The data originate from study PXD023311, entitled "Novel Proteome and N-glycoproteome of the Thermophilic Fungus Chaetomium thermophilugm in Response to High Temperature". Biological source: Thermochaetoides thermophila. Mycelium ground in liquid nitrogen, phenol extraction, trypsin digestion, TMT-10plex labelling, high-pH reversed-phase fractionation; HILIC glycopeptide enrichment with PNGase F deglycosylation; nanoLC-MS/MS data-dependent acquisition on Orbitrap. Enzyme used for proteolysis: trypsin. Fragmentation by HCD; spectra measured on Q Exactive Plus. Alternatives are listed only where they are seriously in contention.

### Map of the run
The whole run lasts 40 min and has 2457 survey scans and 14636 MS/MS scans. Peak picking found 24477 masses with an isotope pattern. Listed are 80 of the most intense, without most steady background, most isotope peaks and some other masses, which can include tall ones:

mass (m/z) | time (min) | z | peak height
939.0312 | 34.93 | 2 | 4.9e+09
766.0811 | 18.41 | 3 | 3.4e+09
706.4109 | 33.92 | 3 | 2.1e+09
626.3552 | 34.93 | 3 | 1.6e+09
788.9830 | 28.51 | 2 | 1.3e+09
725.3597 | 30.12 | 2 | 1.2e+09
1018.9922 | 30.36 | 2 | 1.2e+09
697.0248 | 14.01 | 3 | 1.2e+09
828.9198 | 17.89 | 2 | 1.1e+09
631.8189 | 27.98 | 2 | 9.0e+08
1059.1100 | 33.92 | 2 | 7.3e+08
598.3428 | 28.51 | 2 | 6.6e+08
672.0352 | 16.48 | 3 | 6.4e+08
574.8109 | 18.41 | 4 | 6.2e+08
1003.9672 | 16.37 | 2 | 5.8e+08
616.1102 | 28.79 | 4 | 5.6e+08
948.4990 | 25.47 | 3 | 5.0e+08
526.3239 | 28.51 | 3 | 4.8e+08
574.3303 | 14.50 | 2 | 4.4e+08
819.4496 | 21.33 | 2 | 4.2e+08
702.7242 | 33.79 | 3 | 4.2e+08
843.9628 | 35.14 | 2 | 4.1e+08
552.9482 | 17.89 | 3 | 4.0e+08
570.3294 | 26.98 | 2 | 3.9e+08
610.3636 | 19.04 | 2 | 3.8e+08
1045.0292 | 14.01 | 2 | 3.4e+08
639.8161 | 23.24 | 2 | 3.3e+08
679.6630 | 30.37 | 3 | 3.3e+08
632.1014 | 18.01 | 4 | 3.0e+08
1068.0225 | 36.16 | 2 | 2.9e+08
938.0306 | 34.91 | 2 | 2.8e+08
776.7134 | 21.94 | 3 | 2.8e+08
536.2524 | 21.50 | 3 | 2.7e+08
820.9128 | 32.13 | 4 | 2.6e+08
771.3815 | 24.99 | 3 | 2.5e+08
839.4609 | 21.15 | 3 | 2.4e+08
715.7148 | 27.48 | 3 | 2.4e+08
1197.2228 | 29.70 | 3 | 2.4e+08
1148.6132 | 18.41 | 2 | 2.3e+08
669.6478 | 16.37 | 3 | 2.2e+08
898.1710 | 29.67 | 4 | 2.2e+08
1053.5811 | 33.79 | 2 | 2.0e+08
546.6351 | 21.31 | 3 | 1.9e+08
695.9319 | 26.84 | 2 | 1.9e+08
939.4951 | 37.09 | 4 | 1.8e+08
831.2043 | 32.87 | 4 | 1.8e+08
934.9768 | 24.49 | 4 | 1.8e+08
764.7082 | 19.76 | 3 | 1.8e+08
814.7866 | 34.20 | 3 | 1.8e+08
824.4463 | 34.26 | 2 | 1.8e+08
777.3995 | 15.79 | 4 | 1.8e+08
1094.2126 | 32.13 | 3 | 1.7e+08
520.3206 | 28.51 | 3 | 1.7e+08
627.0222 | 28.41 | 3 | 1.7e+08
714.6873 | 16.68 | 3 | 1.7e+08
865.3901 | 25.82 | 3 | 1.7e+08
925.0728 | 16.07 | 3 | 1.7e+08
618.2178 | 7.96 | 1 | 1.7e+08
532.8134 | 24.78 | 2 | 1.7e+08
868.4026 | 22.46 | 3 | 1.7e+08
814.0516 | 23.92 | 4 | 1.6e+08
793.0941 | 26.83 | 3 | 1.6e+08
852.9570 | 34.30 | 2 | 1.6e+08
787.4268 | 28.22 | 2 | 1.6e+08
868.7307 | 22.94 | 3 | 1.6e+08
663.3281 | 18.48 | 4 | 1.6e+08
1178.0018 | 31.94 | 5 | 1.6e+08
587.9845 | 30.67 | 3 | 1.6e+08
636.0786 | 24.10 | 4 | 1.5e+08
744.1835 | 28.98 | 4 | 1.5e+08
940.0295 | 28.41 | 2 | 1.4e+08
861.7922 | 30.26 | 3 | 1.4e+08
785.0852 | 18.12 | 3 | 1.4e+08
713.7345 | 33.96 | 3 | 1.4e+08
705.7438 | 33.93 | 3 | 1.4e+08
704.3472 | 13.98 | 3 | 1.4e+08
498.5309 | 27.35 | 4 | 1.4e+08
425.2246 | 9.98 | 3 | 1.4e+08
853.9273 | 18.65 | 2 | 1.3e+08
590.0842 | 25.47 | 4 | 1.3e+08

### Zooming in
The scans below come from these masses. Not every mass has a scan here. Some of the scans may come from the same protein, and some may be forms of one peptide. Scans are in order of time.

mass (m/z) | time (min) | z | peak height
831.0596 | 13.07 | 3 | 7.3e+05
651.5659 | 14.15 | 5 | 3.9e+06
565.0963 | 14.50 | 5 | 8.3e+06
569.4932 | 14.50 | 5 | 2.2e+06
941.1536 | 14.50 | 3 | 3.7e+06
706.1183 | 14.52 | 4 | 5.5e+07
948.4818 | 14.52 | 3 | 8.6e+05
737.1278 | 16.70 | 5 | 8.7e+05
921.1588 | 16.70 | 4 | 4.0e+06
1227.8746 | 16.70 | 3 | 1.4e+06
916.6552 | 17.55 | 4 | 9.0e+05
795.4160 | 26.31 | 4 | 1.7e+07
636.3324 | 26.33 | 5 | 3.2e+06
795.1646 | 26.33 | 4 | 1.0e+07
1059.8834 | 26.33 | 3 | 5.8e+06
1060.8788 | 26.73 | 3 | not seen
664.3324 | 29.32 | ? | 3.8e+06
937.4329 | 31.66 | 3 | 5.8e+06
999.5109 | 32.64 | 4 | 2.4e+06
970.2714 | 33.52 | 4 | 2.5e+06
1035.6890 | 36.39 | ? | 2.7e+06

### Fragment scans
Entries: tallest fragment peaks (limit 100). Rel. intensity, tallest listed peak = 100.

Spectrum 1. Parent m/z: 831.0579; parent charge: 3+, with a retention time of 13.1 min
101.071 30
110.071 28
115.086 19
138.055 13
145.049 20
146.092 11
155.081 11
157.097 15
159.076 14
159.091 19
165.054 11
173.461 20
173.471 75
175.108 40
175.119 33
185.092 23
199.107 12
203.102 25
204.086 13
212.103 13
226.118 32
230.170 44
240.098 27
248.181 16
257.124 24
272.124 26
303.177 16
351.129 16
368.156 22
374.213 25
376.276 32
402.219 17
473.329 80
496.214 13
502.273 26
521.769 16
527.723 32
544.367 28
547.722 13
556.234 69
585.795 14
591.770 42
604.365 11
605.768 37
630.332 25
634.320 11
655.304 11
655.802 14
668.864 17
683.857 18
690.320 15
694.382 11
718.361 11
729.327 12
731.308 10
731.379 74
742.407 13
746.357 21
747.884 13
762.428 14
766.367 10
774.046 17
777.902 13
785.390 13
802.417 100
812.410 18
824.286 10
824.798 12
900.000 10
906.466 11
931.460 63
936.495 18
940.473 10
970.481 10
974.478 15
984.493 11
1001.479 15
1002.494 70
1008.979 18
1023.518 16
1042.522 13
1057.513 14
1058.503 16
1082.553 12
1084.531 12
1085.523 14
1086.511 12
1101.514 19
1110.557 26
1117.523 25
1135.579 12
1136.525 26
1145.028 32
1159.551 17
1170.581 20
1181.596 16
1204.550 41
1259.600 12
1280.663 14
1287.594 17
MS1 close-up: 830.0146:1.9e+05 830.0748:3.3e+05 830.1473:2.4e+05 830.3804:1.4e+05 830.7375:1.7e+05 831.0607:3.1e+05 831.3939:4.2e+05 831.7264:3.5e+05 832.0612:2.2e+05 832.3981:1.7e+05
Sequence: TTSWNRPTGTGQSDAEATQQAQR (prob. 0.99)
Source protein: E3 ubiquitin-protein ligase RSP5 (RSP5, G0S9J5, Chaetomium thermophilum)
Peak annotations: 175.119 y1; 303.177 y2; 374.213 y3; 502.273 y4; 630.332 y5; 731.379 y6; 802.417 y7; 931.460 y8; 1002.494 y9; 1117.523 y10; 1204.550 y11; 1101.514 y20^2; 1145.028 y21^2; 203.102 b2; 746.357 b6; 1001.479 b9; 1159.551 b11; 1287.594 b12; 785.390 y7-NH3; 984.493 y9-H2O; 1136.525 y21-NH3^2; 185.092 b2-H2O; 272.124 b3-H2O; 729.327 b6-NH3; 175.108 a2; 718.361 a6; 101.071 Imm-Q; 159.091 Imm-W

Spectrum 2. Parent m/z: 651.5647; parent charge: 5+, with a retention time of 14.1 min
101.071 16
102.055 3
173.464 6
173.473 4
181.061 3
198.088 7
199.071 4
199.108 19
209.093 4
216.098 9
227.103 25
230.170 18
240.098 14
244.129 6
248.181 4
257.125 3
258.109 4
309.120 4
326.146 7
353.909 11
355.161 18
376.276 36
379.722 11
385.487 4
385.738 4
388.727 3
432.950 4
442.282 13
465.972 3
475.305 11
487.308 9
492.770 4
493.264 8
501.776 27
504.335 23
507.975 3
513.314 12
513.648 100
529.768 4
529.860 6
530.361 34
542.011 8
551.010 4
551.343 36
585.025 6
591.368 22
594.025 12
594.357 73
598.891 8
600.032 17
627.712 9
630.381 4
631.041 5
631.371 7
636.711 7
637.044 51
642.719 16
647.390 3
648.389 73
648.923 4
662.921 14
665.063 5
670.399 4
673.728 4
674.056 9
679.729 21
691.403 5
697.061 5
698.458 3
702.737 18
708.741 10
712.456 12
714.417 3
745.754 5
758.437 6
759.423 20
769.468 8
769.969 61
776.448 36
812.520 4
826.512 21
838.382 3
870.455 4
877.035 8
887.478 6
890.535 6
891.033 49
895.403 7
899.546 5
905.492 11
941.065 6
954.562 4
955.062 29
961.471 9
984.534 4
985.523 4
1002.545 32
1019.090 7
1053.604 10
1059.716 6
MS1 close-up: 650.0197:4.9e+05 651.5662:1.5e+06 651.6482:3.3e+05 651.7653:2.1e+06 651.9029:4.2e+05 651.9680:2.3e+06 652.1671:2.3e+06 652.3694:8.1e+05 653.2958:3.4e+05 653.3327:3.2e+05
Sequence: (+229.16)-K(+229.16)K(+229.16)DHQVDIEQQSQPEQGSQK(+229.16) (prob. 0.99)
Source protein: Uncharacterized protein (CTHT_0036880, G0S7M7, Chaetomium thermophilum)
Peak annotations: 376.276 y1; 504.335 y2; 591.368 y3; 648.389 y4; 776.448 y5; 388.727 y5^2; 905.492 y6; 1002.545 y7; 501.776 y7^2; 1059.716 b3; 530.361 b3^2; 353.909 b3^3; 598.891 b4^2; 662.921 b5^2; 442.282 b5^3; 712.456 b6^2; 475.305 b6^3; 769.969 b7^2; 513.648 b7^3; 826.512 b8^2; 551.343 b8^3; 891.033 b9^2; 594.357 b9^3; 955.062 b10^2; 637.044 b10^3; 1019.090 b11^2; 679.729 b11^3; 708.741 b12^3; 487.308 y2-NH3; 630.381 y4-H2O; 758.437 y5-H2O; 759.423 y5-NH3; 379.722 y5-H2O^2; 887.478 y6-H2O; 984.534 y7-H2O; 985.523 y7-NH3; 492.770 y7-H2O^2; 493.264 y7-NH3^2; 1053.604 b12-H2O^2; 198.088 int QS-H2O; 199.108 int PE-CO; 209.093 int PE-H2O; 216.098 int QS; 227.103 int PE; 240.098 int EQ-H2O; 257.125 int QQ; 258.109 int EQ; 355.161 int QPE; 101.071 Imm-Q; 102.055 Imm-E; 230.170 whole tag

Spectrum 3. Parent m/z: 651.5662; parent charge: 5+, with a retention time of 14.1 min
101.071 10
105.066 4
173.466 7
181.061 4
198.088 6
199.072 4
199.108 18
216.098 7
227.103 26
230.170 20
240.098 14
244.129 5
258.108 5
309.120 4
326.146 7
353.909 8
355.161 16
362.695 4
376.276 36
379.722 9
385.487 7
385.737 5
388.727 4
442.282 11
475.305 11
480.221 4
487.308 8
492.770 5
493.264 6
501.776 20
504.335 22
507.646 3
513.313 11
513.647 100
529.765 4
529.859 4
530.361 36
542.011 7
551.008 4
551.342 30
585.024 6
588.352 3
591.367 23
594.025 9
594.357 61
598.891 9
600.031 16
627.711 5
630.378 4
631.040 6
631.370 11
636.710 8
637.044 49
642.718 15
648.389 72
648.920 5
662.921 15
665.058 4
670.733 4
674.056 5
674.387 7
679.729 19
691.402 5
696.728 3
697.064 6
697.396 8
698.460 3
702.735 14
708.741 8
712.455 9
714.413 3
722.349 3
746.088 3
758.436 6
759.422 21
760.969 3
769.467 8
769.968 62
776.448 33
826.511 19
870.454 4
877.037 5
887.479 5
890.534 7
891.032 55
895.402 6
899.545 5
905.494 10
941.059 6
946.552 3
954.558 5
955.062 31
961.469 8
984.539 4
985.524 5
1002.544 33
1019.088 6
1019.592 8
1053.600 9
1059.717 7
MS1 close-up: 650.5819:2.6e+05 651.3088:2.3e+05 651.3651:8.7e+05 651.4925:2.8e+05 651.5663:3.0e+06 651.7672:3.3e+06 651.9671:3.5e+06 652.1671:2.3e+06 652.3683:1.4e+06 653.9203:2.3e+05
Same precursor as scan 2 and at about the same time. Shared peaks include scan 2's y2, y3, y4, y5, y5^2, y6, y7 and y7^2.
Sequence: (+229.16)-K(+229.16)K(+229.16)DHQVDIEQQSQPEQGSQK(+229.16) (prob. 0.99)
Source protein: Uncharacterized protein (CTHT_0036880, G0S7M7, Chaetomium thermophilum)
Peak annotations: 376.276 y1; 504.335 y2; 591.367 y3; 648.389 y4; 776.448 y5; 388.727 y5^2; 905.494 y6; 1002.544 y7; 501.776 y7^2; 1059.717 b3; 530.361 b3^2; 353.909 b3^3; 598.891 b4^2; 662.921 b5^2; 442.282 b5^3; 712.455 b6^2; 475.305 b6^3; 769.968 b7^2; 513.647 b7^3; 826.511 b8^2; 551.342 b8^3; 891.032 b9^2; 594.357 b9^3; 955.062 b10^2; 637.044 b10^3; 1019.088 b11^2; 679.729 b11^3; 708.741 b12^3; 487.308 y2-NH3; 630.378 y4-H2O; 758.436 y5-H2O; 759.422 y5-NH3; 379.722 y5-H2O^2; 887.479 y6-H2O; 984.539 y7-H2O; 985.524 y7-NH3; 492.770 y7-H2O^2; 493.264 y7-NH3^2; 760.969 b7-H2O^2; 946.552 b10-NH3^2; 1053.600 b12-H2O^2; 198.088 int QS-H2O; 199.108 int PE-CO; 216.098 int QS; 227.103 int PE; 240.098 int EQ-H2O; 258.108 int EQ; 355.161 int QPE; 480.221 int DHQV; 101.071 Imm-Q; 230.170 whole tag; 1019.592 b11^2 isotope

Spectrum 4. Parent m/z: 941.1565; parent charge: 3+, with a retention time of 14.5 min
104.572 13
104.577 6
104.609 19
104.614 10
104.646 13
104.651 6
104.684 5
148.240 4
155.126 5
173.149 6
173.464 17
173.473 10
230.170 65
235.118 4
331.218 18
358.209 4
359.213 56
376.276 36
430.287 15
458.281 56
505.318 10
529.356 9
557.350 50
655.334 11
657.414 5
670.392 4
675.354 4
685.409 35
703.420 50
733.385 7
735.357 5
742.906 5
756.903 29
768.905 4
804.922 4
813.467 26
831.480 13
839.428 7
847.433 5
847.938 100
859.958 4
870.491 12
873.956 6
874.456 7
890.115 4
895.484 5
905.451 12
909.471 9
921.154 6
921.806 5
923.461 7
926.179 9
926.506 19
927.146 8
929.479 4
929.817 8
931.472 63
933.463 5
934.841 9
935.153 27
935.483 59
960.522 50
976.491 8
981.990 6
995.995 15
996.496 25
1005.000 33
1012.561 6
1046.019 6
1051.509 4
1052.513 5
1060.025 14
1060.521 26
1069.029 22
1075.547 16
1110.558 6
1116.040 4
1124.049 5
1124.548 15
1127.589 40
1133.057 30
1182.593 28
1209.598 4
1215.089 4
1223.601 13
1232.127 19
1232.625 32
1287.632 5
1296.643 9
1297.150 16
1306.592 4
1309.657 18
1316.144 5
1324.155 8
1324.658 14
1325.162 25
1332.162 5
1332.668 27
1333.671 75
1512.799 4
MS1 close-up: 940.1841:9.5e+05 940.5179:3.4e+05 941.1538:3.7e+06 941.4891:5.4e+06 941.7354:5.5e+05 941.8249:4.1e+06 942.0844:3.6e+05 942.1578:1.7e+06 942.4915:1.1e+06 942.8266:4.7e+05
Sequence: (+229.16)-EVVQQGAADSAARPHDEQPTEK(+229.16) (prob. 0.99)
Source protein: Oligopeptide transporter protein (CTHT_0074600, G0SI59, Chaetomium thermophilum)
Peak annotations: 376.276 y1; 505.318 y2; 703.420 y4; 831.480 y5; 960.522 y6; 1075.547 y7; 1309.657 y9; 655.334 y9^2; 733.385 y10^2; 768.905 y11^2; 847.938 y13^2; 905.451 y14^2; 976.491 y16^2; 1005.000 y17^2; 1069.029 y18^2; 1133.057 y19^2; 1182.593 y20^2; 1232.127 y21^2; 359.213 b1; 458.281 b2; 557.350 b3; 685.409 b4; 813.467 b5; 870.491 b6; 1012.561 b8; 1127.589 b9; 1512.799 b13; 756.903 b13^2; 873.956 b15^2; 931.472 b16^2; 995.995 b17^2; 1060.025 b18^2; 1223.601 b21^2; 839.428 y13-NH3^2; 1060.521 y18-NH3^2; 1124.049 y19-H2O^2; 1124.548 y19-NH3^2; 1110.558 b9-NH3; 1051.509 b18-NH3^2; 1215.089 b21-NH3^2; 331.218 a1; 430.287 a2; 529.356 a3; 657.414 a4; 935.153 p-H2O^3; 935.483 p-NH3^3; 235.118 int PH; 230.170 whole tag; 874.456 b15^2 isotope; 996.496 b17^2 isotope; 1232.625 y21^2 isotope

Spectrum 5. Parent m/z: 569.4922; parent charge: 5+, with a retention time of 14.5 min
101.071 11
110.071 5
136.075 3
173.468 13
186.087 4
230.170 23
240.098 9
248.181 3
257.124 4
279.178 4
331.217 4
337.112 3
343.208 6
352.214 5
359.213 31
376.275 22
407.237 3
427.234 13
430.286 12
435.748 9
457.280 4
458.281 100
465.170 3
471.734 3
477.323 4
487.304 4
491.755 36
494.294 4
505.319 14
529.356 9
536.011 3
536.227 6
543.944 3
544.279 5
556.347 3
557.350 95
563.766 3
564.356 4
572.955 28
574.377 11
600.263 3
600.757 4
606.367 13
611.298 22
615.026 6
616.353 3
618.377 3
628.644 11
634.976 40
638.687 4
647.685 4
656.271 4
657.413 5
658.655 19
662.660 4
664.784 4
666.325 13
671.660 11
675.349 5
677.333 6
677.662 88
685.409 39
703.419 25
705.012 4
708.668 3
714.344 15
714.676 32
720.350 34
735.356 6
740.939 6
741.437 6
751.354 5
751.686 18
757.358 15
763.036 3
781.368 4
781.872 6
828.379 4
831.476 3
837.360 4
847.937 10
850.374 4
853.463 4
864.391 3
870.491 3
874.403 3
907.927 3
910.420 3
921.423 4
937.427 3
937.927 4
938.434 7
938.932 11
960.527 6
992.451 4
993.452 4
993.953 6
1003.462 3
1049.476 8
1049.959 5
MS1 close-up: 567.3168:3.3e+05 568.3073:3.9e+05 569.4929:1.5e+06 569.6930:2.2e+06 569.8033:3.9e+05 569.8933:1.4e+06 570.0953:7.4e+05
Compared with scan 4, the neutral mass is about 21.98 Da heavier. The peaks in common include scan 4's b2, b3, b4, b6, y1, y2, y4 and y5. Shifted by that mass, divided by the ion's charge: that scan's y9^2 to 666.325.
Sequence: (+229.16)-EVVQQGAADSAARPHDEQPTEK(+229.16) with a sodium ion in place of a proton (+21.982 Da) (unlocalised) (prob. 0.90)
Source protein: Oligopeptide transporter protein (CTHT_0074600, G0SI59, Chaetomium thermophilum)
Peak annotations: 376.275 y1; 505.319 y2; 606.367 y3; 703.419 y4; 352.214 y4^2; 831.476 y5; 491.755 y6^2; 666.325 y9^2; 543.944 y12^3; 572.955 y13^3; 611.298 y14^3; 634.976 y15^3; 658.655 y16^3; 677.662 y17^3; 720.350 y18^3; 763.036 y19^3; 359.213 b1; 458.281 b2; 557.350 b3; 685.409 b4; 870.491 b6; 671.660 b17^3; 714.344 b18^3; 487.304 y2-H2O; 343.208 y4-H2O^2; 407.237 y5-H2O^2; 907.927 y14-NH3^2; 853.463 b6-NH3; 331.217 a1; 430.286 a2; 529.356 a3; 657.413 a4; 186.087 int QG; 257.124 int QQ; 101.071 Imm-Q; 110.071 Imm-H; 230.170 whole tag; 544.279 y12^3 isotope; 714.676 b18^3 isotope

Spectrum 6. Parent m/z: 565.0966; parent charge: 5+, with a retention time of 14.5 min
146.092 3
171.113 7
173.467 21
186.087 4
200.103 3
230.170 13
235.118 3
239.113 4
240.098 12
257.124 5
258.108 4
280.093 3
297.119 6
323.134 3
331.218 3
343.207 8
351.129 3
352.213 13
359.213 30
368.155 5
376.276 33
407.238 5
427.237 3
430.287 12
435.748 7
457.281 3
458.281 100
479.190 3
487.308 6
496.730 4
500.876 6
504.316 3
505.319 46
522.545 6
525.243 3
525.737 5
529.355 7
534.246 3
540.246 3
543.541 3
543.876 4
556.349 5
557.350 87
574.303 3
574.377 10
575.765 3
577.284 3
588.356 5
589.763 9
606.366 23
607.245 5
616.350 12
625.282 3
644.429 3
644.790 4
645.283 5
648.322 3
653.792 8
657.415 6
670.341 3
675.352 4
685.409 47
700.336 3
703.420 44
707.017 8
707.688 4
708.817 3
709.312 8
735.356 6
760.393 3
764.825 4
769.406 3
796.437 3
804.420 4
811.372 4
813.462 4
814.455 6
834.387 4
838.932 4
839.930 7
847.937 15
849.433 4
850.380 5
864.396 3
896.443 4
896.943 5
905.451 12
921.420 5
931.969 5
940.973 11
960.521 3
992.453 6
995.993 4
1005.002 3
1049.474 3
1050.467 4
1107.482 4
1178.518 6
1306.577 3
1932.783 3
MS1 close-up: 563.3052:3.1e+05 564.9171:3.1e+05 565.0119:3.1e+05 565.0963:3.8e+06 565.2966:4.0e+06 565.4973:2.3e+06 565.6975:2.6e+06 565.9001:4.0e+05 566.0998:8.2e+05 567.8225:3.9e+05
The same neutral mass as scan 4, in a different charge state and at about the same time. Recurring here: scan 4's b17^2, y1, y2, y4, y6, y13^2, y14^2 and y17^2.
Sequence: (+229.16)-EVVQQGAADSAARPHDEQPTEK(+229.16) (prob. 0.99)
Source protein: Oligopeptide transporter protein (CTHT_0074600, G0SI59, Chaetomium thermophilum)
Peak annotations: 376.276 y1; 505.319 y2; 606.366 y3; 703.420 y4; 352.213 y4^2; 960.521 y6; 804.420 y12^2; 847.937 y13^2; 905.451 y14^2; 940.973 y15^2; 1005.002 y17^2; 670.341 y17^3; 359.213 b1; 458.281 b2; 557.350 b3; 685.409 b4; 813.462 b5; 995.993 b17^2; 707.017 b18^3; 487.308 y2-H2O; 588.356 y3-H2O; 343.207 y4-H2O^2; 814.455 y5-NH3; 407.238 y5-H2O^2; 760.393 y11-NH3^2; 838.932 y13-H2O^2; 896.443 y14-H2O^2; 896.943 y14-NH3^2; 931.969 y15-H2O^2; 796.437 b5-NH3; 331.218 a1; 430.287 a2; 529.355 a3; 657.415 a4; 186.087 int QG; 200.103 int GAA; 235.118 int PH; 240.098 int EQ-H2O; 257.124 int QQ; 258.108 int EQ; 479.190 int PHDE; 607.245 int PHDEQ; 230.170 whole tag

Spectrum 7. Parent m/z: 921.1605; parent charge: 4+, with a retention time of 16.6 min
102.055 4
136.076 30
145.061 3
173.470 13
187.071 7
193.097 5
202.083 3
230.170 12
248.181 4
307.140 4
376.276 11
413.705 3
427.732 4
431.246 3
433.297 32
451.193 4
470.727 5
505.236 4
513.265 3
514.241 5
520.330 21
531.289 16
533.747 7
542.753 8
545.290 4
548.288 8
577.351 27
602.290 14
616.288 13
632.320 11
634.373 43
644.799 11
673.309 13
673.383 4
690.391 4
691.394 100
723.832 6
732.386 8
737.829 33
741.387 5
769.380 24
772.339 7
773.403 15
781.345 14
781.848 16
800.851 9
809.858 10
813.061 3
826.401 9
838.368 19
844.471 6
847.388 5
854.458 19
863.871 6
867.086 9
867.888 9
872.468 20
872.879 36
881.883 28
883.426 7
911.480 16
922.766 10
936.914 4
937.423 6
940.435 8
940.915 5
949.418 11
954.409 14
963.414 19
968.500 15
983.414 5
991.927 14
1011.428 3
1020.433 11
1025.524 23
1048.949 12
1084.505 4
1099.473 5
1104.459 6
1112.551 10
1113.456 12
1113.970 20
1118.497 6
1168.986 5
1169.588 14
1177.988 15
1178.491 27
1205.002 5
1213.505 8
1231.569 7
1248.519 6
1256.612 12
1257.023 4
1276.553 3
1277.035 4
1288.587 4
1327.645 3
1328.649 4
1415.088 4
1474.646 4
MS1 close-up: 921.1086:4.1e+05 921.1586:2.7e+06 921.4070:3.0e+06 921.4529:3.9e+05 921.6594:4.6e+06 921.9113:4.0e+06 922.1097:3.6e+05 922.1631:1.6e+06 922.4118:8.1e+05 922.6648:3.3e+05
Sequence: (+229.16)-GGSGGSHGGGSGFGGESGGSYGGGEEASGSGGGYGGGSGK(+229.16) (prob. 0.99)
Source protein: Keratin, type I cytoskeletal 9 (KRT9, P35527, Homo sapiens) (or a close relative), a common contaminant
Peak annotations: 376.276 y1; 433.297 y2; 520.330 y3; 577.351 y4; 634.373 y5; 691.394 y6; 854.458 y7; 427.732 y7^2; 911.480 y8; 968.500 y9; 1025.524 y10; 513.265 y10^2; 1112.551 y11; 1256.612 y13; 1327.645 y14; 431.246 b3; 545.290 b5; 632.320 b6; 769.380 b7; 826.401 b8; 413.705 b8^2; 883.426 b9; 940.435 b10; 470.727 b10^2; 514.241 b11^2; 1084.505 b12; 542.753 b12^2; 1231.569 b13; 616.288 b13^2; 1288.587 b14; 644.799 b14^2; 673.309 b15^2; 1474.646 b16; 737.829 b16^2; 781.345 b17^2; 809.858 b18^2; 838.368 b19^2; 881.883 b20^2; 963.414 b21^2; 991.927 b22^2; 1020.433 b23^2; 1048.949 b24^2; 1177.988 b26^2; 1213.505 b27^2; 1257.023 b28^2; 673.383 y6-H2O; 505.236 b11-H2O^2; 533.747 b12-H2O^2; 772.339 b17-H2O^2; 800.851 b18-H2O^2; 872.879 b20-H2O^2; 954.409 b21-H2O^2; 1011.428 b23-H2O^2; 1104.459 b25-H2O^2; 741.387 a7; 145.061 int GS; 187.071 int GE; 202.083 int GSG; 102.055 Imm-E; 136.076 Imm-Y; 230.170 whole tag; 781.848 b17^2 isotope; 1178.491 b26^2 isotope; 1328.649 y14 isotope

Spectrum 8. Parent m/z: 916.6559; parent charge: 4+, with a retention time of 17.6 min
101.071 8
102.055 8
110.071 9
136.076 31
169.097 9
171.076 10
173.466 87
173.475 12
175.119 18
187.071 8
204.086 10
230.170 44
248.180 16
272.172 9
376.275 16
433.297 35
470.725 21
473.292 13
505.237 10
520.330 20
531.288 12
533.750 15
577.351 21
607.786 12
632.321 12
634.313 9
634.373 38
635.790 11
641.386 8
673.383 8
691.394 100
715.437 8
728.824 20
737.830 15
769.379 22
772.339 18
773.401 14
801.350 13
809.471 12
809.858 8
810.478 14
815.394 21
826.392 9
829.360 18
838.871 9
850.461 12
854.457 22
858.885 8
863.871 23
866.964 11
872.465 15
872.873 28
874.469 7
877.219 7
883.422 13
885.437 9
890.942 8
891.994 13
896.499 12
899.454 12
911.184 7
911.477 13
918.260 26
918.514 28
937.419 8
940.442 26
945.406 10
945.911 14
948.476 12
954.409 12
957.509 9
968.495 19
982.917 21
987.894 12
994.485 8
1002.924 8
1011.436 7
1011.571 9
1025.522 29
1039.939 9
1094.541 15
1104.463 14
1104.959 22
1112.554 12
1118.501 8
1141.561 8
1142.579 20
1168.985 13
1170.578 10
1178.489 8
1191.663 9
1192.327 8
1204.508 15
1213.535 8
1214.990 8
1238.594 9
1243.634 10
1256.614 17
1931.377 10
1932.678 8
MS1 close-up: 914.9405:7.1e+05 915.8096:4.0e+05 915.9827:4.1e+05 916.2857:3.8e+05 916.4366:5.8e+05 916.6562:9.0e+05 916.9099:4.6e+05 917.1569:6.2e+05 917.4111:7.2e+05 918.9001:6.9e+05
Sequence: unidentified

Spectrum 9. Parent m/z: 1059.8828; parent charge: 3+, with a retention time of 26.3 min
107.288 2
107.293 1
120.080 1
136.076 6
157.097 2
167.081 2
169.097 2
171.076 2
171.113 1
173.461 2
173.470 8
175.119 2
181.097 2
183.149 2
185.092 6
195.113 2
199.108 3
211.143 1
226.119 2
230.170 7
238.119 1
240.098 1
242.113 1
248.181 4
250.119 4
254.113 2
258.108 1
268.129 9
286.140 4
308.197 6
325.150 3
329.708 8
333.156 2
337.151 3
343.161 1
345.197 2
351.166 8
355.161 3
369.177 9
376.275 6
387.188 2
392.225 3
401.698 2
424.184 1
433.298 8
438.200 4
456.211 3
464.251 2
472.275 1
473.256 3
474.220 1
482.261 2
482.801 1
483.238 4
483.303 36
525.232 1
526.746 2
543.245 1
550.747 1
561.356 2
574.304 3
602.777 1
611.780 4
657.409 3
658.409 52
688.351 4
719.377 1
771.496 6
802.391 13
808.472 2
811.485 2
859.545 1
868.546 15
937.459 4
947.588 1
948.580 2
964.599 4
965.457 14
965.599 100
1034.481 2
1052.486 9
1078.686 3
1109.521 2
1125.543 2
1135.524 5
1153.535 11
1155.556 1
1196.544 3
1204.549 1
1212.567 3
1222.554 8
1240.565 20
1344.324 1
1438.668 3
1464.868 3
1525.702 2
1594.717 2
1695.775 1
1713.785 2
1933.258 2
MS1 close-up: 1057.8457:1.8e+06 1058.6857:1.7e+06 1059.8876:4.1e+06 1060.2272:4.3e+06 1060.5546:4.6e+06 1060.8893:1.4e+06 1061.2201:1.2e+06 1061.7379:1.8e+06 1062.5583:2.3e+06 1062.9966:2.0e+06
Sequence: (+229.16)-DGATNNYSTSPTSSTPSTTLPPLPQGK(+229.16) (prob. 0.99)
Source protein: Putative polyadenylation factor (CTHT_0057470, G0SCJ6, Chaetomium thermophilum)
Peak annotations: 376.275 y1; 433.298 y2; 561.356 y3; 658.409 y4; 329.708 y4^2; 771.496 y5; 868.546 y6; 965.599 y7; 483.303 y7^2; 1078.686 y8; 1464.868 y12; 345.197 b1; 473.256 b3; 574.304 b4; 688.351 b5; 802.391 b6; 965.457 b7; 1052.486 b8; 1153.535 b9; 1240.565 b10; 1438.668 b12; 1525.702 b13; 1713.785 b15; 948.580 y7-NH3; 1034.481 b8-H2O; 1135.524 b9-H2O; 1222.554 b10-H2O; 1594.717 b14-H2O; 1695.775 b15-H2O; 937.459 a7; 1125.543 a9; 1212.567 a10; 157.097 int SP-CO; 167.081 int SP-H2O; 171.113 int PT-CO; 181.097 int PT-H2O; 183.149 int LP-CO; 185.092 int SP; 195.113 int PP; 199.108 int PT; 211.143 int LP; 226.119 int PQ; 268.129 int TSP-H2O; 286.140 int TSP; 308.197 int LPP; 387.188 int TSPT; 474.220 int PTSST; 136.076 Imm-Y; 230.170 whole tag

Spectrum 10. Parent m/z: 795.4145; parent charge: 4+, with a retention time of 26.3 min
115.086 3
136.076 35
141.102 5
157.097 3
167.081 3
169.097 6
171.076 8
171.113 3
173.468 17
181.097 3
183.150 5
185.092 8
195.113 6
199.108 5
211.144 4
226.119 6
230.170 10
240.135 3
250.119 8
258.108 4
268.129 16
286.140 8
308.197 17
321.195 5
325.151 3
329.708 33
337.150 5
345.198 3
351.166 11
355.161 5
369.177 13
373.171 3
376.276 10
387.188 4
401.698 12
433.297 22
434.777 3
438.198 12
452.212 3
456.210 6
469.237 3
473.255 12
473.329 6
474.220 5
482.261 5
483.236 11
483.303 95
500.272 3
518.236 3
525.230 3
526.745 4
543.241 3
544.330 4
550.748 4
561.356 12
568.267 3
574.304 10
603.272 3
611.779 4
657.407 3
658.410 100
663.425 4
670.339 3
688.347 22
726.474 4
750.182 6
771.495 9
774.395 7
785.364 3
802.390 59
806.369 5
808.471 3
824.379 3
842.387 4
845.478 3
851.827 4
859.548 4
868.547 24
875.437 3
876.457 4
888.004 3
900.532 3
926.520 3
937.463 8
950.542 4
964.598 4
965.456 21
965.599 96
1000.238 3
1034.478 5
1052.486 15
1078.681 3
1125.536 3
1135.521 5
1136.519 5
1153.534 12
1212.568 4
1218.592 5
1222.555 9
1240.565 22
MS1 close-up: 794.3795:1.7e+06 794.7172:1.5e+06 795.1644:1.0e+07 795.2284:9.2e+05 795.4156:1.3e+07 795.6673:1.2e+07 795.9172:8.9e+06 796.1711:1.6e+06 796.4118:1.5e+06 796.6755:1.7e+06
Sequence: (+229.16)-DGATNNYSTSPTSSTPSTTLPPLPQGK(+229.16) picked at isotope +1 (prob. 0.99)
Source protein: Putative polyadenylation factor (CTHT_0057470, G0SCJ6, Chaetomium thermophilum)
Peak annotations: 376.276 y1; 433.297 y2; 561.356 y3; 658.410 y4; 329.708 y4^2; 771.495 y5; 868.547 y6; 434.777 y6^2; 965.599 y7; 483.303 y7^2; 1078.681 y8; 345.198 b1; 473.255 b3; 574.304 b4; 688.347 b5; 802.390 b6; 965.456 b7; 1052.486 b8; 1153.534 b9; 1240.565 b10; 544.330 y3-NH3; 321.195 y4-NH3^2; 670.339 b5-H2O; 785.364 b6-NH3; 1034.478 b8-H2O; 1135.521 b9-H2O; 1222.555 b10-H2O; 774.395 a6; 937.463 a7; 1125.536 a9; 1212.568 a10; 157.097 int SP-CO; 167.081 int SP-H2O; 171.113 int PT-CO; 181.097 int PT-H2O; 183.150 int LP-CO; 185.092 int SP; 195.113 int PP; 199.108 int PT; 211.144 int LP; 226.119 int PQ; 268.129 int TSP-H2O; 286.140 int TSP; 308.197 int LPP; 373.171 int STSP; 387.188 int TSPT; 474.220 int PTSST; 500.272 int PSTTL; 136.076 Imm-Y; 230.170 whole tag; 1136.519 b9-H2O isotope

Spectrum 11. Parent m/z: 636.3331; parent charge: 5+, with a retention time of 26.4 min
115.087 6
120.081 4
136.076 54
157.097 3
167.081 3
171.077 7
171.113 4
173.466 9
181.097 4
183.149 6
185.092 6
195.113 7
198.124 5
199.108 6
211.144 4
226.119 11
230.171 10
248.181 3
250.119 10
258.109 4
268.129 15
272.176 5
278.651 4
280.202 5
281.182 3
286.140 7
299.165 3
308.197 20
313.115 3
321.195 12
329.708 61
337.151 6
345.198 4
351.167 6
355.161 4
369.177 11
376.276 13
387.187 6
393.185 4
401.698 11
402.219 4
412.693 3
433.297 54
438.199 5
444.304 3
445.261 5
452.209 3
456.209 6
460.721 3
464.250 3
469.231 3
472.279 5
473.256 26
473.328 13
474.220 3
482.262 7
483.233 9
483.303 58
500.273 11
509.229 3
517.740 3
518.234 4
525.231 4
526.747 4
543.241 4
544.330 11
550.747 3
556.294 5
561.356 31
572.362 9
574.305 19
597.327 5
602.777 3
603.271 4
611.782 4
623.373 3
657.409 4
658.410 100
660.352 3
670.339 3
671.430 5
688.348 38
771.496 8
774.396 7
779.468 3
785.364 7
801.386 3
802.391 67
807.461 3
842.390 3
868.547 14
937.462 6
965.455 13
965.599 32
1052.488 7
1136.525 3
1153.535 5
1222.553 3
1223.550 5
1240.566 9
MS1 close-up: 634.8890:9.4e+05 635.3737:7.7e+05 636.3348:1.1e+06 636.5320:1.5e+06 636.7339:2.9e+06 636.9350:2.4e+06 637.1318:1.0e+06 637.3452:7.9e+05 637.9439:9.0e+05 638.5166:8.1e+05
The same neutral mass as scan 9, in a different charge state and at about the same time. The peaks in common include that scan's y2, y3, y4, y4^2, y5, y6, y7 and y7^2.
Sequence: (+229.16)-DGATNNYSTSPTSSTPSTTLPPLPQGK(+229.16) (prob. 0.99)
Source protein: Putative polyadenylation factor (CTHT_0057470, G0SCJ6, Chaetomium thermophilum)
Peak annotations: 376.276 y1; 433.297 y2; 561.356 y3; 281.182 y3^2; 658.410 y4; 329.708 y4^2; 771.496 y5; 868.547 y6; 965.599 y7; 483.303 y7^2; 345.198 b1; 402.219 b2; 473.256 b3; 574.305 b4; 688.348 b5; 802.391 b6; 965.455 b7; 1052.488 b8; 1153.535 b9; 1240.566 b10; 544.330 y3-NH3; 321.195 y4-NH3^2; 556.294 b4-H2O; 670.339 b5-H2O; 785.364 b6-NH3; 1222.553 b10-H2O; 1223.550 b10-NH3; 445.261 a3; 660.352 a5; 774.396 a6; 937.462 a7; 157.097 int SP-CO; 167.081 int SP-H2O; 171.113 int PT-CO; 181.097 int PT-H2O; 183.149 int LP-CO; 185.092 int SP; 195.113 int PP; 198.124 int PQ-CO; 199.108 int PT; 211.144 int LP; 226.119 int PQ; 268.129 int TSP-H2O; 286.140 int TSP; 308.197 int LPP; 387.187 int TSPT; 474.220 int PTSST; 500.273 int PSTTL; 597.327 int PSTTLP; 136.076 Imm-Y; 230.171 whole tag

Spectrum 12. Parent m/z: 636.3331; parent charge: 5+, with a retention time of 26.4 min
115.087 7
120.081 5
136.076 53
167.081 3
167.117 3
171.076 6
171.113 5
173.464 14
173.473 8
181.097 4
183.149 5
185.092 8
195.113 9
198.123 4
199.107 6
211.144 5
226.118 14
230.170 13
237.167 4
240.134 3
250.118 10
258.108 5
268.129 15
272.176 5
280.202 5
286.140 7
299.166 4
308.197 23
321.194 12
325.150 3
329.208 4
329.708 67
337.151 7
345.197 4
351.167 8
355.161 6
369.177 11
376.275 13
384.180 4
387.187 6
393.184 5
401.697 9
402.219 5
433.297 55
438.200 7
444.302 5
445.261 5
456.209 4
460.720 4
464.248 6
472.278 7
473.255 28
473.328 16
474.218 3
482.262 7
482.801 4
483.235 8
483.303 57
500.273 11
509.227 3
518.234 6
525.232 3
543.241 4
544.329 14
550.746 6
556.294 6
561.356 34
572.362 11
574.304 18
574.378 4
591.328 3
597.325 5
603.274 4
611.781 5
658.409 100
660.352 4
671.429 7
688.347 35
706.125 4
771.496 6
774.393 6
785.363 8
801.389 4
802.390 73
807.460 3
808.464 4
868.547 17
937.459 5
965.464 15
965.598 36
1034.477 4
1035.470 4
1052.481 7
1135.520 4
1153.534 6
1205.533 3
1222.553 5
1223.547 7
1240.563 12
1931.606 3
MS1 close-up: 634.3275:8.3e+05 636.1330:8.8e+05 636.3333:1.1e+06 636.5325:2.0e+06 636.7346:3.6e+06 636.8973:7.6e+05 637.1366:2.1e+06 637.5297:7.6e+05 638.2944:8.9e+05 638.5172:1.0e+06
Same precursor as scan 11 and at about the same time. The peaks in common include that scan's y2, y3, y4, y4^2, y5, y6, y7 and y7^2.
Sequence: (+229.16)-DGATNNYSTSPTSSTPSTTLPPLPQGK(+229.16) (prob. 0.99)
Source protein: Putative polyadenylation factor (CTHT_0057470, G0SCJ6, Chaetomium thermophilum)
Peak annotations: 376.275 y1; 433.297 y2; 561.356 y3; 658.409 y4; 329.708 y4^2; 771.496 y5; 868.547 y6; 965.598 y7; 483.303 y7^2; 345.197 b1; 402.219 b2; 473.255 b3; 574.304 b4; 688.347 b5; 802.390 b6; 1052.481 b8; 1153.534 b9; 1240.563 b10; 544.329 y3-NH3; 321.194 y4-NH3^2; 556.294 b4-H2O; 785.363 b6-NH3; 1034.477 b8-H2O; 1135.520 b9-H2O; 1222.553 b10-H2O; 1223.547 b10-NH3; 445.261 a3; 660.352 a5; 774.393 a6; 167.081 int SP-H2O; 167.117 int PP-CO; 171.113 int PT-CO; 181.097 int PT-H2O; 183.149 int LP-CO; 185.092 int SP; 195.113 int PP; 198.123 int PQ-CO; 199.107 int PT; 211.144 int LP; 226.118 int PQ; 268.129 int TSP-H2O; 286.140 int TSP; 308.197 int LPP; 387.187 int TSPT; 474.218 int PTSST; 500.273 int PSTTL; 597.325 int PSTTLP; 136.076 Imm-Y; 230.170 whole tag

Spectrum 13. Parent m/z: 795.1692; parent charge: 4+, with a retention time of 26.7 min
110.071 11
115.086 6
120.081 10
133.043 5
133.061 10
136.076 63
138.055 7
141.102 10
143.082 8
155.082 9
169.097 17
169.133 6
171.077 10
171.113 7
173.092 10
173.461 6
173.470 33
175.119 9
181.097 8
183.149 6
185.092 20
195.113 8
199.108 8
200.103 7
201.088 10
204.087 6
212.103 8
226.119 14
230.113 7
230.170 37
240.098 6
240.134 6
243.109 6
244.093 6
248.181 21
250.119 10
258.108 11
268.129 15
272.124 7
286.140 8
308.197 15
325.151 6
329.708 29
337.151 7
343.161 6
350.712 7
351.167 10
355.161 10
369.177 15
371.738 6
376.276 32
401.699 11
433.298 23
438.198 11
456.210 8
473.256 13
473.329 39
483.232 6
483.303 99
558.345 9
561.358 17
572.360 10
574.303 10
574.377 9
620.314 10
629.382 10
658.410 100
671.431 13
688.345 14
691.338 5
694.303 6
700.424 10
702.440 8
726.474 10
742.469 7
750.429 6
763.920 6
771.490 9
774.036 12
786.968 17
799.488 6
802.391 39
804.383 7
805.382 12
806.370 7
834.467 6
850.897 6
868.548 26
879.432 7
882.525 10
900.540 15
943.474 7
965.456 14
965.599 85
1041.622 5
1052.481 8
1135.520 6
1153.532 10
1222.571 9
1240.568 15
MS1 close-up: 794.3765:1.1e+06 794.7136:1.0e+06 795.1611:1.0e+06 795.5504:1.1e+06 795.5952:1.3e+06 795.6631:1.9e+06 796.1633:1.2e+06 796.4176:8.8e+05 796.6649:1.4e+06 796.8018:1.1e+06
Same neutral mass as scan 11, in a different charge state and at about the same time. Shared peaks include that scan's y2, y3, y4, y4^2, y5, y6, y7 and y7^2.
Sequence: (+229.16)-DGATNNYSTSPTSSTPSTTLPPLPQGK(+229.16) (prob. 0.90)
Source protein: Putative polyadenylation factor (CTHT_0057470, G0SCJ6, Chaetomium thermophilum)
Peak annotations: 376.276 y1; 433.298 y2; 561.358 y3; 658.410 y4; 329.708 y4^2; 771.490 y5; 868.548 y6; 965.599 y7; 483.303 y7^2; 473.256 b3; 574.303 b4; 688.345 b5; 802.391 b6; 965.456 b7; 1052.481 b8; 1153.532 b9; 1240.568 b10; 1135.520 b9-H2O; 155.082 int AT-H2O; 171.113 int PT-CO; 173.092 int AT; 181.097 int PT-H2O; 185.092 int SP; 195.113 int PP; 199.108 int PT; 212.103 int GAT-H2O; 226.119 int PQ; 230.113 int GAT; 268.129 int TSP-H2O; 286.140 int TSP; 308.197 int LPP; 136.076 Imm-Y; 230.170 whole tag

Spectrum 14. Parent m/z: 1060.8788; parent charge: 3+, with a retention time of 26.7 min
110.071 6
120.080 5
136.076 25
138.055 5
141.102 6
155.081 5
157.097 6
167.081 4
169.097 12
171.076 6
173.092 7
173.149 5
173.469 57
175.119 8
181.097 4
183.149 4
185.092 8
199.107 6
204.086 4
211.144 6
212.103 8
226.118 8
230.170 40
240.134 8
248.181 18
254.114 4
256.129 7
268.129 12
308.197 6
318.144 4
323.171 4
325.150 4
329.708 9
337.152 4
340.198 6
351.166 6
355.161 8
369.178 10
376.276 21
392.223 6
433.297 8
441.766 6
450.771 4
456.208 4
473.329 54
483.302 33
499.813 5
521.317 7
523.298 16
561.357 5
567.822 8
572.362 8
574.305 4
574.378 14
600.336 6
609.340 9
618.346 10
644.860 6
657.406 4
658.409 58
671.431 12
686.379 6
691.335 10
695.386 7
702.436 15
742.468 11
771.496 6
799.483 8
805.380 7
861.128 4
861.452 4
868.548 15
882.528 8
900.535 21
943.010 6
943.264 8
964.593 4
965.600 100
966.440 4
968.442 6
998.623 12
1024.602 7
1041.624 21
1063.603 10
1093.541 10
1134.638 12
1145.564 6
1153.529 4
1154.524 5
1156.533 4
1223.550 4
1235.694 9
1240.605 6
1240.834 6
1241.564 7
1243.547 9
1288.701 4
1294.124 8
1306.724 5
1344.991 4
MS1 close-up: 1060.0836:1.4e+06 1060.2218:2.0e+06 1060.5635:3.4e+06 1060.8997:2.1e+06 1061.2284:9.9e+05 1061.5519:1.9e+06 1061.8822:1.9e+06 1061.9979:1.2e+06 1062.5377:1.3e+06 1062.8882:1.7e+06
Sequence: (+229.16)-DGATNN(+0.98)YSTSPTSSTPSTTLPPLPQGK(+229.16) picked at isotope +2 (prob. 0.50); (+229.16)-DGATN(+0.98)NYSTSPTSSTPSTTLPPLPQGK(+229.16) picked at isotope +2 (prob. 0.40)
Source protein: Putative polyadenylation factor (CTHT_0057470, G0SCJ6, Chaetomium thermophilum)
Peak annotations for the first candidate: 376.276 y1; 433.297 y2; 561.357 y3; 658.409 y4; 329.708 y4^2; 771.496 y5; 868.548 y6; 965.600 y7; 483.302 y7^2; 574.305 b4; 966.440 b7; 1154.524 b9; 1223.550 b10-H2O; 308.197 int LPP; 136.076 Imm-Y; 230.170 whole tag

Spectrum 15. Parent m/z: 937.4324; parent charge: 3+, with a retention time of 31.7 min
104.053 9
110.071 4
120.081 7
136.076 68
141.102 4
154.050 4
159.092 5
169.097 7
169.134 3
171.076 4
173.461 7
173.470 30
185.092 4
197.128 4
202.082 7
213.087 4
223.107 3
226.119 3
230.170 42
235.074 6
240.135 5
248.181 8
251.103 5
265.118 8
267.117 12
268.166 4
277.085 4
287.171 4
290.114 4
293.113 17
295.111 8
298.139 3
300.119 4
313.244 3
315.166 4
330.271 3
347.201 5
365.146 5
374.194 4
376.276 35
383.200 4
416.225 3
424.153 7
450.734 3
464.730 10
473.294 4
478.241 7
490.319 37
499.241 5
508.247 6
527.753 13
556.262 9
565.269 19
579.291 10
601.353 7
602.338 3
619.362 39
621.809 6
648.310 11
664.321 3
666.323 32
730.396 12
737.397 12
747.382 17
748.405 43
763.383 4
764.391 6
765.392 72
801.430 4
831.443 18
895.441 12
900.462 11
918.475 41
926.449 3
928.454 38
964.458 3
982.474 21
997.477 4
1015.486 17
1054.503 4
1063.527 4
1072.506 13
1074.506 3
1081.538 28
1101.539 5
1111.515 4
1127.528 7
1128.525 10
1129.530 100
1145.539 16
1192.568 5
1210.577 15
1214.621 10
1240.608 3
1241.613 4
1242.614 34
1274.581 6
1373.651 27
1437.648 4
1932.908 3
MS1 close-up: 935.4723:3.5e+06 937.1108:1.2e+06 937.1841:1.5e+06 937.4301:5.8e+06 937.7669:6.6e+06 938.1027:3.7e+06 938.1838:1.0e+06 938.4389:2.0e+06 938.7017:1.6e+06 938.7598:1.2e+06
Sequence: (+229.16)-N(+0.98)MTSVYSGGLMYEYSM(+15.99)EENK(+229.16) picked at isotope +2 (prob. 0.90)
Source protein: 1,3-beta-glucanosyltransferase (CTHT_0035460, G0S6S8, Chaetomium thermophilum)
Peak annotations: 376.276 y1; 490.319 y2; 619.362 y3; 748.405 y4; 895.441 y5; 982.474 y6; 1145.539 y7; 1274.581 y8; 1437.648 y9; 664.321 b4; 763.383 b5; 926.449 b6; 1127.528 b9; 1240.608 b10; 473.294 y2-NH3; 601.353 y3-H2O; 602.338 y3-NH3; 730.396 y4-H2O; 831.443 y5-CH4SO; 918.475 y6-CH4SO; 964.458 y6-H2O; 1081.538 y7-CH4SO; 1210.577 y8-CH4SO; 1373.651 y9-CH4SO; 202.082 int SGG; 315.166 int SGGL; 365.146 int YSGG; 424.153 int MYE; 104.053 Imm-M; 136.076 Imm-Y; 230.170 whole tag; 764.391 b5 isotope; 765.392 b5 2nd isotope; 1128.525 b9 isotope; 1129.530 b9 2nd isotope; 1241.613 b10 isotope; 1242.614 b10 2nd isotope

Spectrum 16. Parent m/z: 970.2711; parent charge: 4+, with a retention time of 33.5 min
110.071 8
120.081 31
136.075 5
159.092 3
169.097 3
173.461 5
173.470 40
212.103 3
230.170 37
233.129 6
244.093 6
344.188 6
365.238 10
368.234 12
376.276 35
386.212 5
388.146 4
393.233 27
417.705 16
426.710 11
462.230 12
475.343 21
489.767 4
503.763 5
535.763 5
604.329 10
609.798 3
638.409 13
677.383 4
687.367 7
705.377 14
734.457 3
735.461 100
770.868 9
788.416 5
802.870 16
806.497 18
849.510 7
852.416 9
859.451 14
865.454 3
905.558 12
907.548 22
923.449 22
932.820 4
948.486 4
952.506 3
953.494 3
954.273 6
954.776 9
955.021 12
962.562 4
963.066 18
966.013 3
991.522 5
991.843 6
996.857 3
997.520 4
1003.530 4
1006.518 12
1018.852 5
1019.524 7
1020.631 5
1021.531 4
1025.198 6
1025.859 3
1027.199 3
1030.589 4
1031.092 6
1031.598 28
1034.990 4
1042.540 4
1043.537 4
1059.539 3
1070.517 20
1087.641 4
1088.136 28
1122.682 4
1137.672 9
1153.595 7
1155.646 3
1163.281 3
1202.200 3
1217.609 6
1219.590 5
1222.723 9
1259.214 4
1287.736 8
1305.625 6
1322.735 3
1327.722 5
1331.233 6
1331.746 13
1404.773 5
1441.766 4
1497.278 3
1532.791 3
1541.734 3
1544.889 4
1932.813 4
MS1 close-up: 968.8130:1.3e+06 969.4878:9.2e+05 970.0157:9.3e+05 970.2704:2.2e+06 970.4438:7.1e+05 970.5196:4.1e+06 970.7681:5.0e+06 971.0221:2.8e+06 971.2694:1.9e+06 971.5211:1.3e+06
Sequence: (+229.16)-YPNTM(+15.99)AFFSGNEVIHDLK(+229.16)N(+0.98)TTLTAPYVK(+229.16) picked at isotope +2 (prob. 0.70); (+229.16)-YPNTM(+15.99)AFFSGNEVIHDLK(+229.16)NTTLTAPYVK(+229.16) picked at isotope +3 (prob. 0.15)
Source protein: 1,3-beta-glucanosyltransferase (CTHT_0035460, G0S6S8, Chaetomium thermophilum)
Peak annotations for the first candidate: 376.276 y1; 475.343 y2; 638.409 y3; 735.461 y4; 368.234 y4^2; 806.497 y5; 907.548 y6; 1020.631 y7; 1222.723 y9; 1030.589 y14^2; 393.233 b1; 604.329 b3; 705.377 b4; 852.416 b5; 923.449 b6; 1070.517 b7; 1034.990 b16^2; 687.367 b4-H2O; 788.416 b5-CH4SO; 859.451 b6-CH4SO; 1006.518 b7-CH4SO; 1153.595 b8-CH4SO; 365.238 a1; 677.383 a4; 169.097 int AP; 212.103 int PN; 244.093 int NE; 388.146 int SGNE; 110.071 Imm-H; 120.081 Imm-F; 136.075 Imm-Y; 230.170 whole tag; 1031.092 y14^2 isotope; 1031.598 y14^2 2nd isotope

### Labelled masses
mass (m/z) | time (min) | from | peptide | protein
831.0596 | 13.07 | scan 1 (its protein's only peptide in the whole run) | TTSWNRPTGTGQSDAEATQQAQR | RSP5 (rests on one peptide)
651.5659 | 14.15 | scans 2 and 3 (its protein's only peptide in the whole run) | (+229.16)-K(+229.16)K(+229.16)DHQVDIEQQSQPEQGSQK(+229.16) | Uncharacterized protein (G0S7M7) (rests on one peptide)
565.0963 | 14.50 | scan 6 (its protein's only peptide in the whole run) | (+229.16)-EVVQQGAADSAARPHDEQPTEK(+229.16) | Oligopeptide transporter protein (G0SI59) (rests on one peptide)
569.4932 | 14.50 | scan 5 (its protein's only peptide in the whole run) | (+229.16)-EVVQQGAADSAARPHDEQPTEK(+229.16) with a sodium ion in place of a proton (+21.982 Da); the site is not settled | Oligopeptide transporter protein (G0SI59) (rests on one peptide)
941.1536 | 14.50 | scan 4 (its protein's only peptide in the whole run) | (+229.16)-EVVQQGAADSAARPHDEQPTEK(+229.16) | Oligopeptide transporter protein (G0SI59) (rests on one peptide)
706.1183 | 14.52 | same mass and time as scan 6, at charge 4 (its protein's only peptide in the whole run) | (+229.16)-EVVQQGAADSAARPHDEQPTEK(+229.16) | Oligopeptide transporter protein (G0SI59) (rests on one peptide)
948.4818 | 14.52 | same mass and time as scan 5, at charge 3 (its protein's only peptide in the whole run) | (+229.16)-EVVQQGAADSAARPHDEQPTEK(+229.16) with a sodium ion in place of a proton (+21.982 Da) (unlocalised) | Oligopeptide transporter protein (G0SI59) (rests on one peptide)
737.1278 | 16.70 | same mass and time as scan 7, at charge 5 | (+229.16)-GGSGGSHGGGSGFGGESGGSYGGGEEASGSGGGYGGGSGK(+229.16) | KRT9 of Homo sapiens (or a close relative), a contaminant
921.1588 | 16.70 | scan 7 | (+229.16)-GGSGGSHGGGSGFGGESGGSYGGGEEASGSGGGYGGGSGK(+229.16) | KRT9 of Homo sapiens (or a close relative), a contaminant
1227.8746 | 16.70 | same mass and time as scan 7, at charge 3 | (+229.16)-GGSGGSHGGGSGFGGESGGSYGGGEEASGSGGGYGGGSGK(+229.16) | KRT9 of Homo sapiens (or a close relative), a contaminant
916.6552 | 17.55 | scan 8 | unknown | -
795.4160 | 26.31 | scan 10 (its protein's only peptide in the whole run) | (+229.16)-DGATNNYSTSPTSSTPSTTLPPLPQGK(+229.16) picked at isotope +1 | Putative polyadenylation factor (G0SCJ6) (rests on one peptide)
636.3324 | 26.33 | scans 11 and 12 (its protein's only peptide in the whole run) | (+229.16)-DGATNNYSTSPTSSTPSTTLPPLPQGK(+229.16) | Putative polyadenylation factor (G0SCJ6) (rests on one peptide)
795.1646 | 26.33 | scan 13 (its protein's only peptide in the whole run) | (+229.16)-DGATNNYSTSPTSSTPSTTLPPLPQGK(+229.16) | Putative polyadenylation factor (G0SCJ6) (rests on one peptide)
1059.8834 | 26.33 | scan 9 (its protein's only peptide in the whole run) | (+229.16)-DGATNNYSTSPTSSTPSTTLPPLPQGK(+229.16) | Putative polyadenylation factor (G0SCJ6) (rests on one peptide)
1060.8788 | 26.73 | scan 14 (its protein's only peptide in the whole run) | (+229.16)-DGATNN(+0.98)YSTSPTSSTPSTTLPPLPQGK(+229.16) picked at isotope +2 (uncertain) | Putative polyadenylation factor (G0SCJ6) (rests on one peptide)
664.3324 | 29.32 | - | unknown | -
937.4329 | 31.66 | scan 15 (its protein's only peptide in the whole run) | (+229.16)-N(+0.98)MTSVYSGGLMYEYSM(+15.99)EENK(+229.16) picked at isotope +2 | 1,3-beta-glucanosyltransferase (G0S6S8) (rests on one peptide)
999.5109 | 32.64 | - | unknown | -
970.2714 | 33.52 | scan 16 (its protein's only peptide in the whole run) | (+229.16)-YPNTM(+15.99)AFFSGNEVIHDLK(+229.16)N(+0.98)TTLTAPYVK(+229.16) picked at isotope +2 (uncertain) | 1,3-beta-glucanosyltransferase (G0S6S8) (rests on one peptide)
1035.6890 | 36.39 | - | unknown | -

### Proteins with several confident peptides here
- Scans 15 and 16: 2 peptides of 1,3-beta-glucanosyltransferase (CTHT_0035460, G0S6S8, Chaetomium thermophilum). These scans cover residues 152-179 and 284-303 of its 453 residues.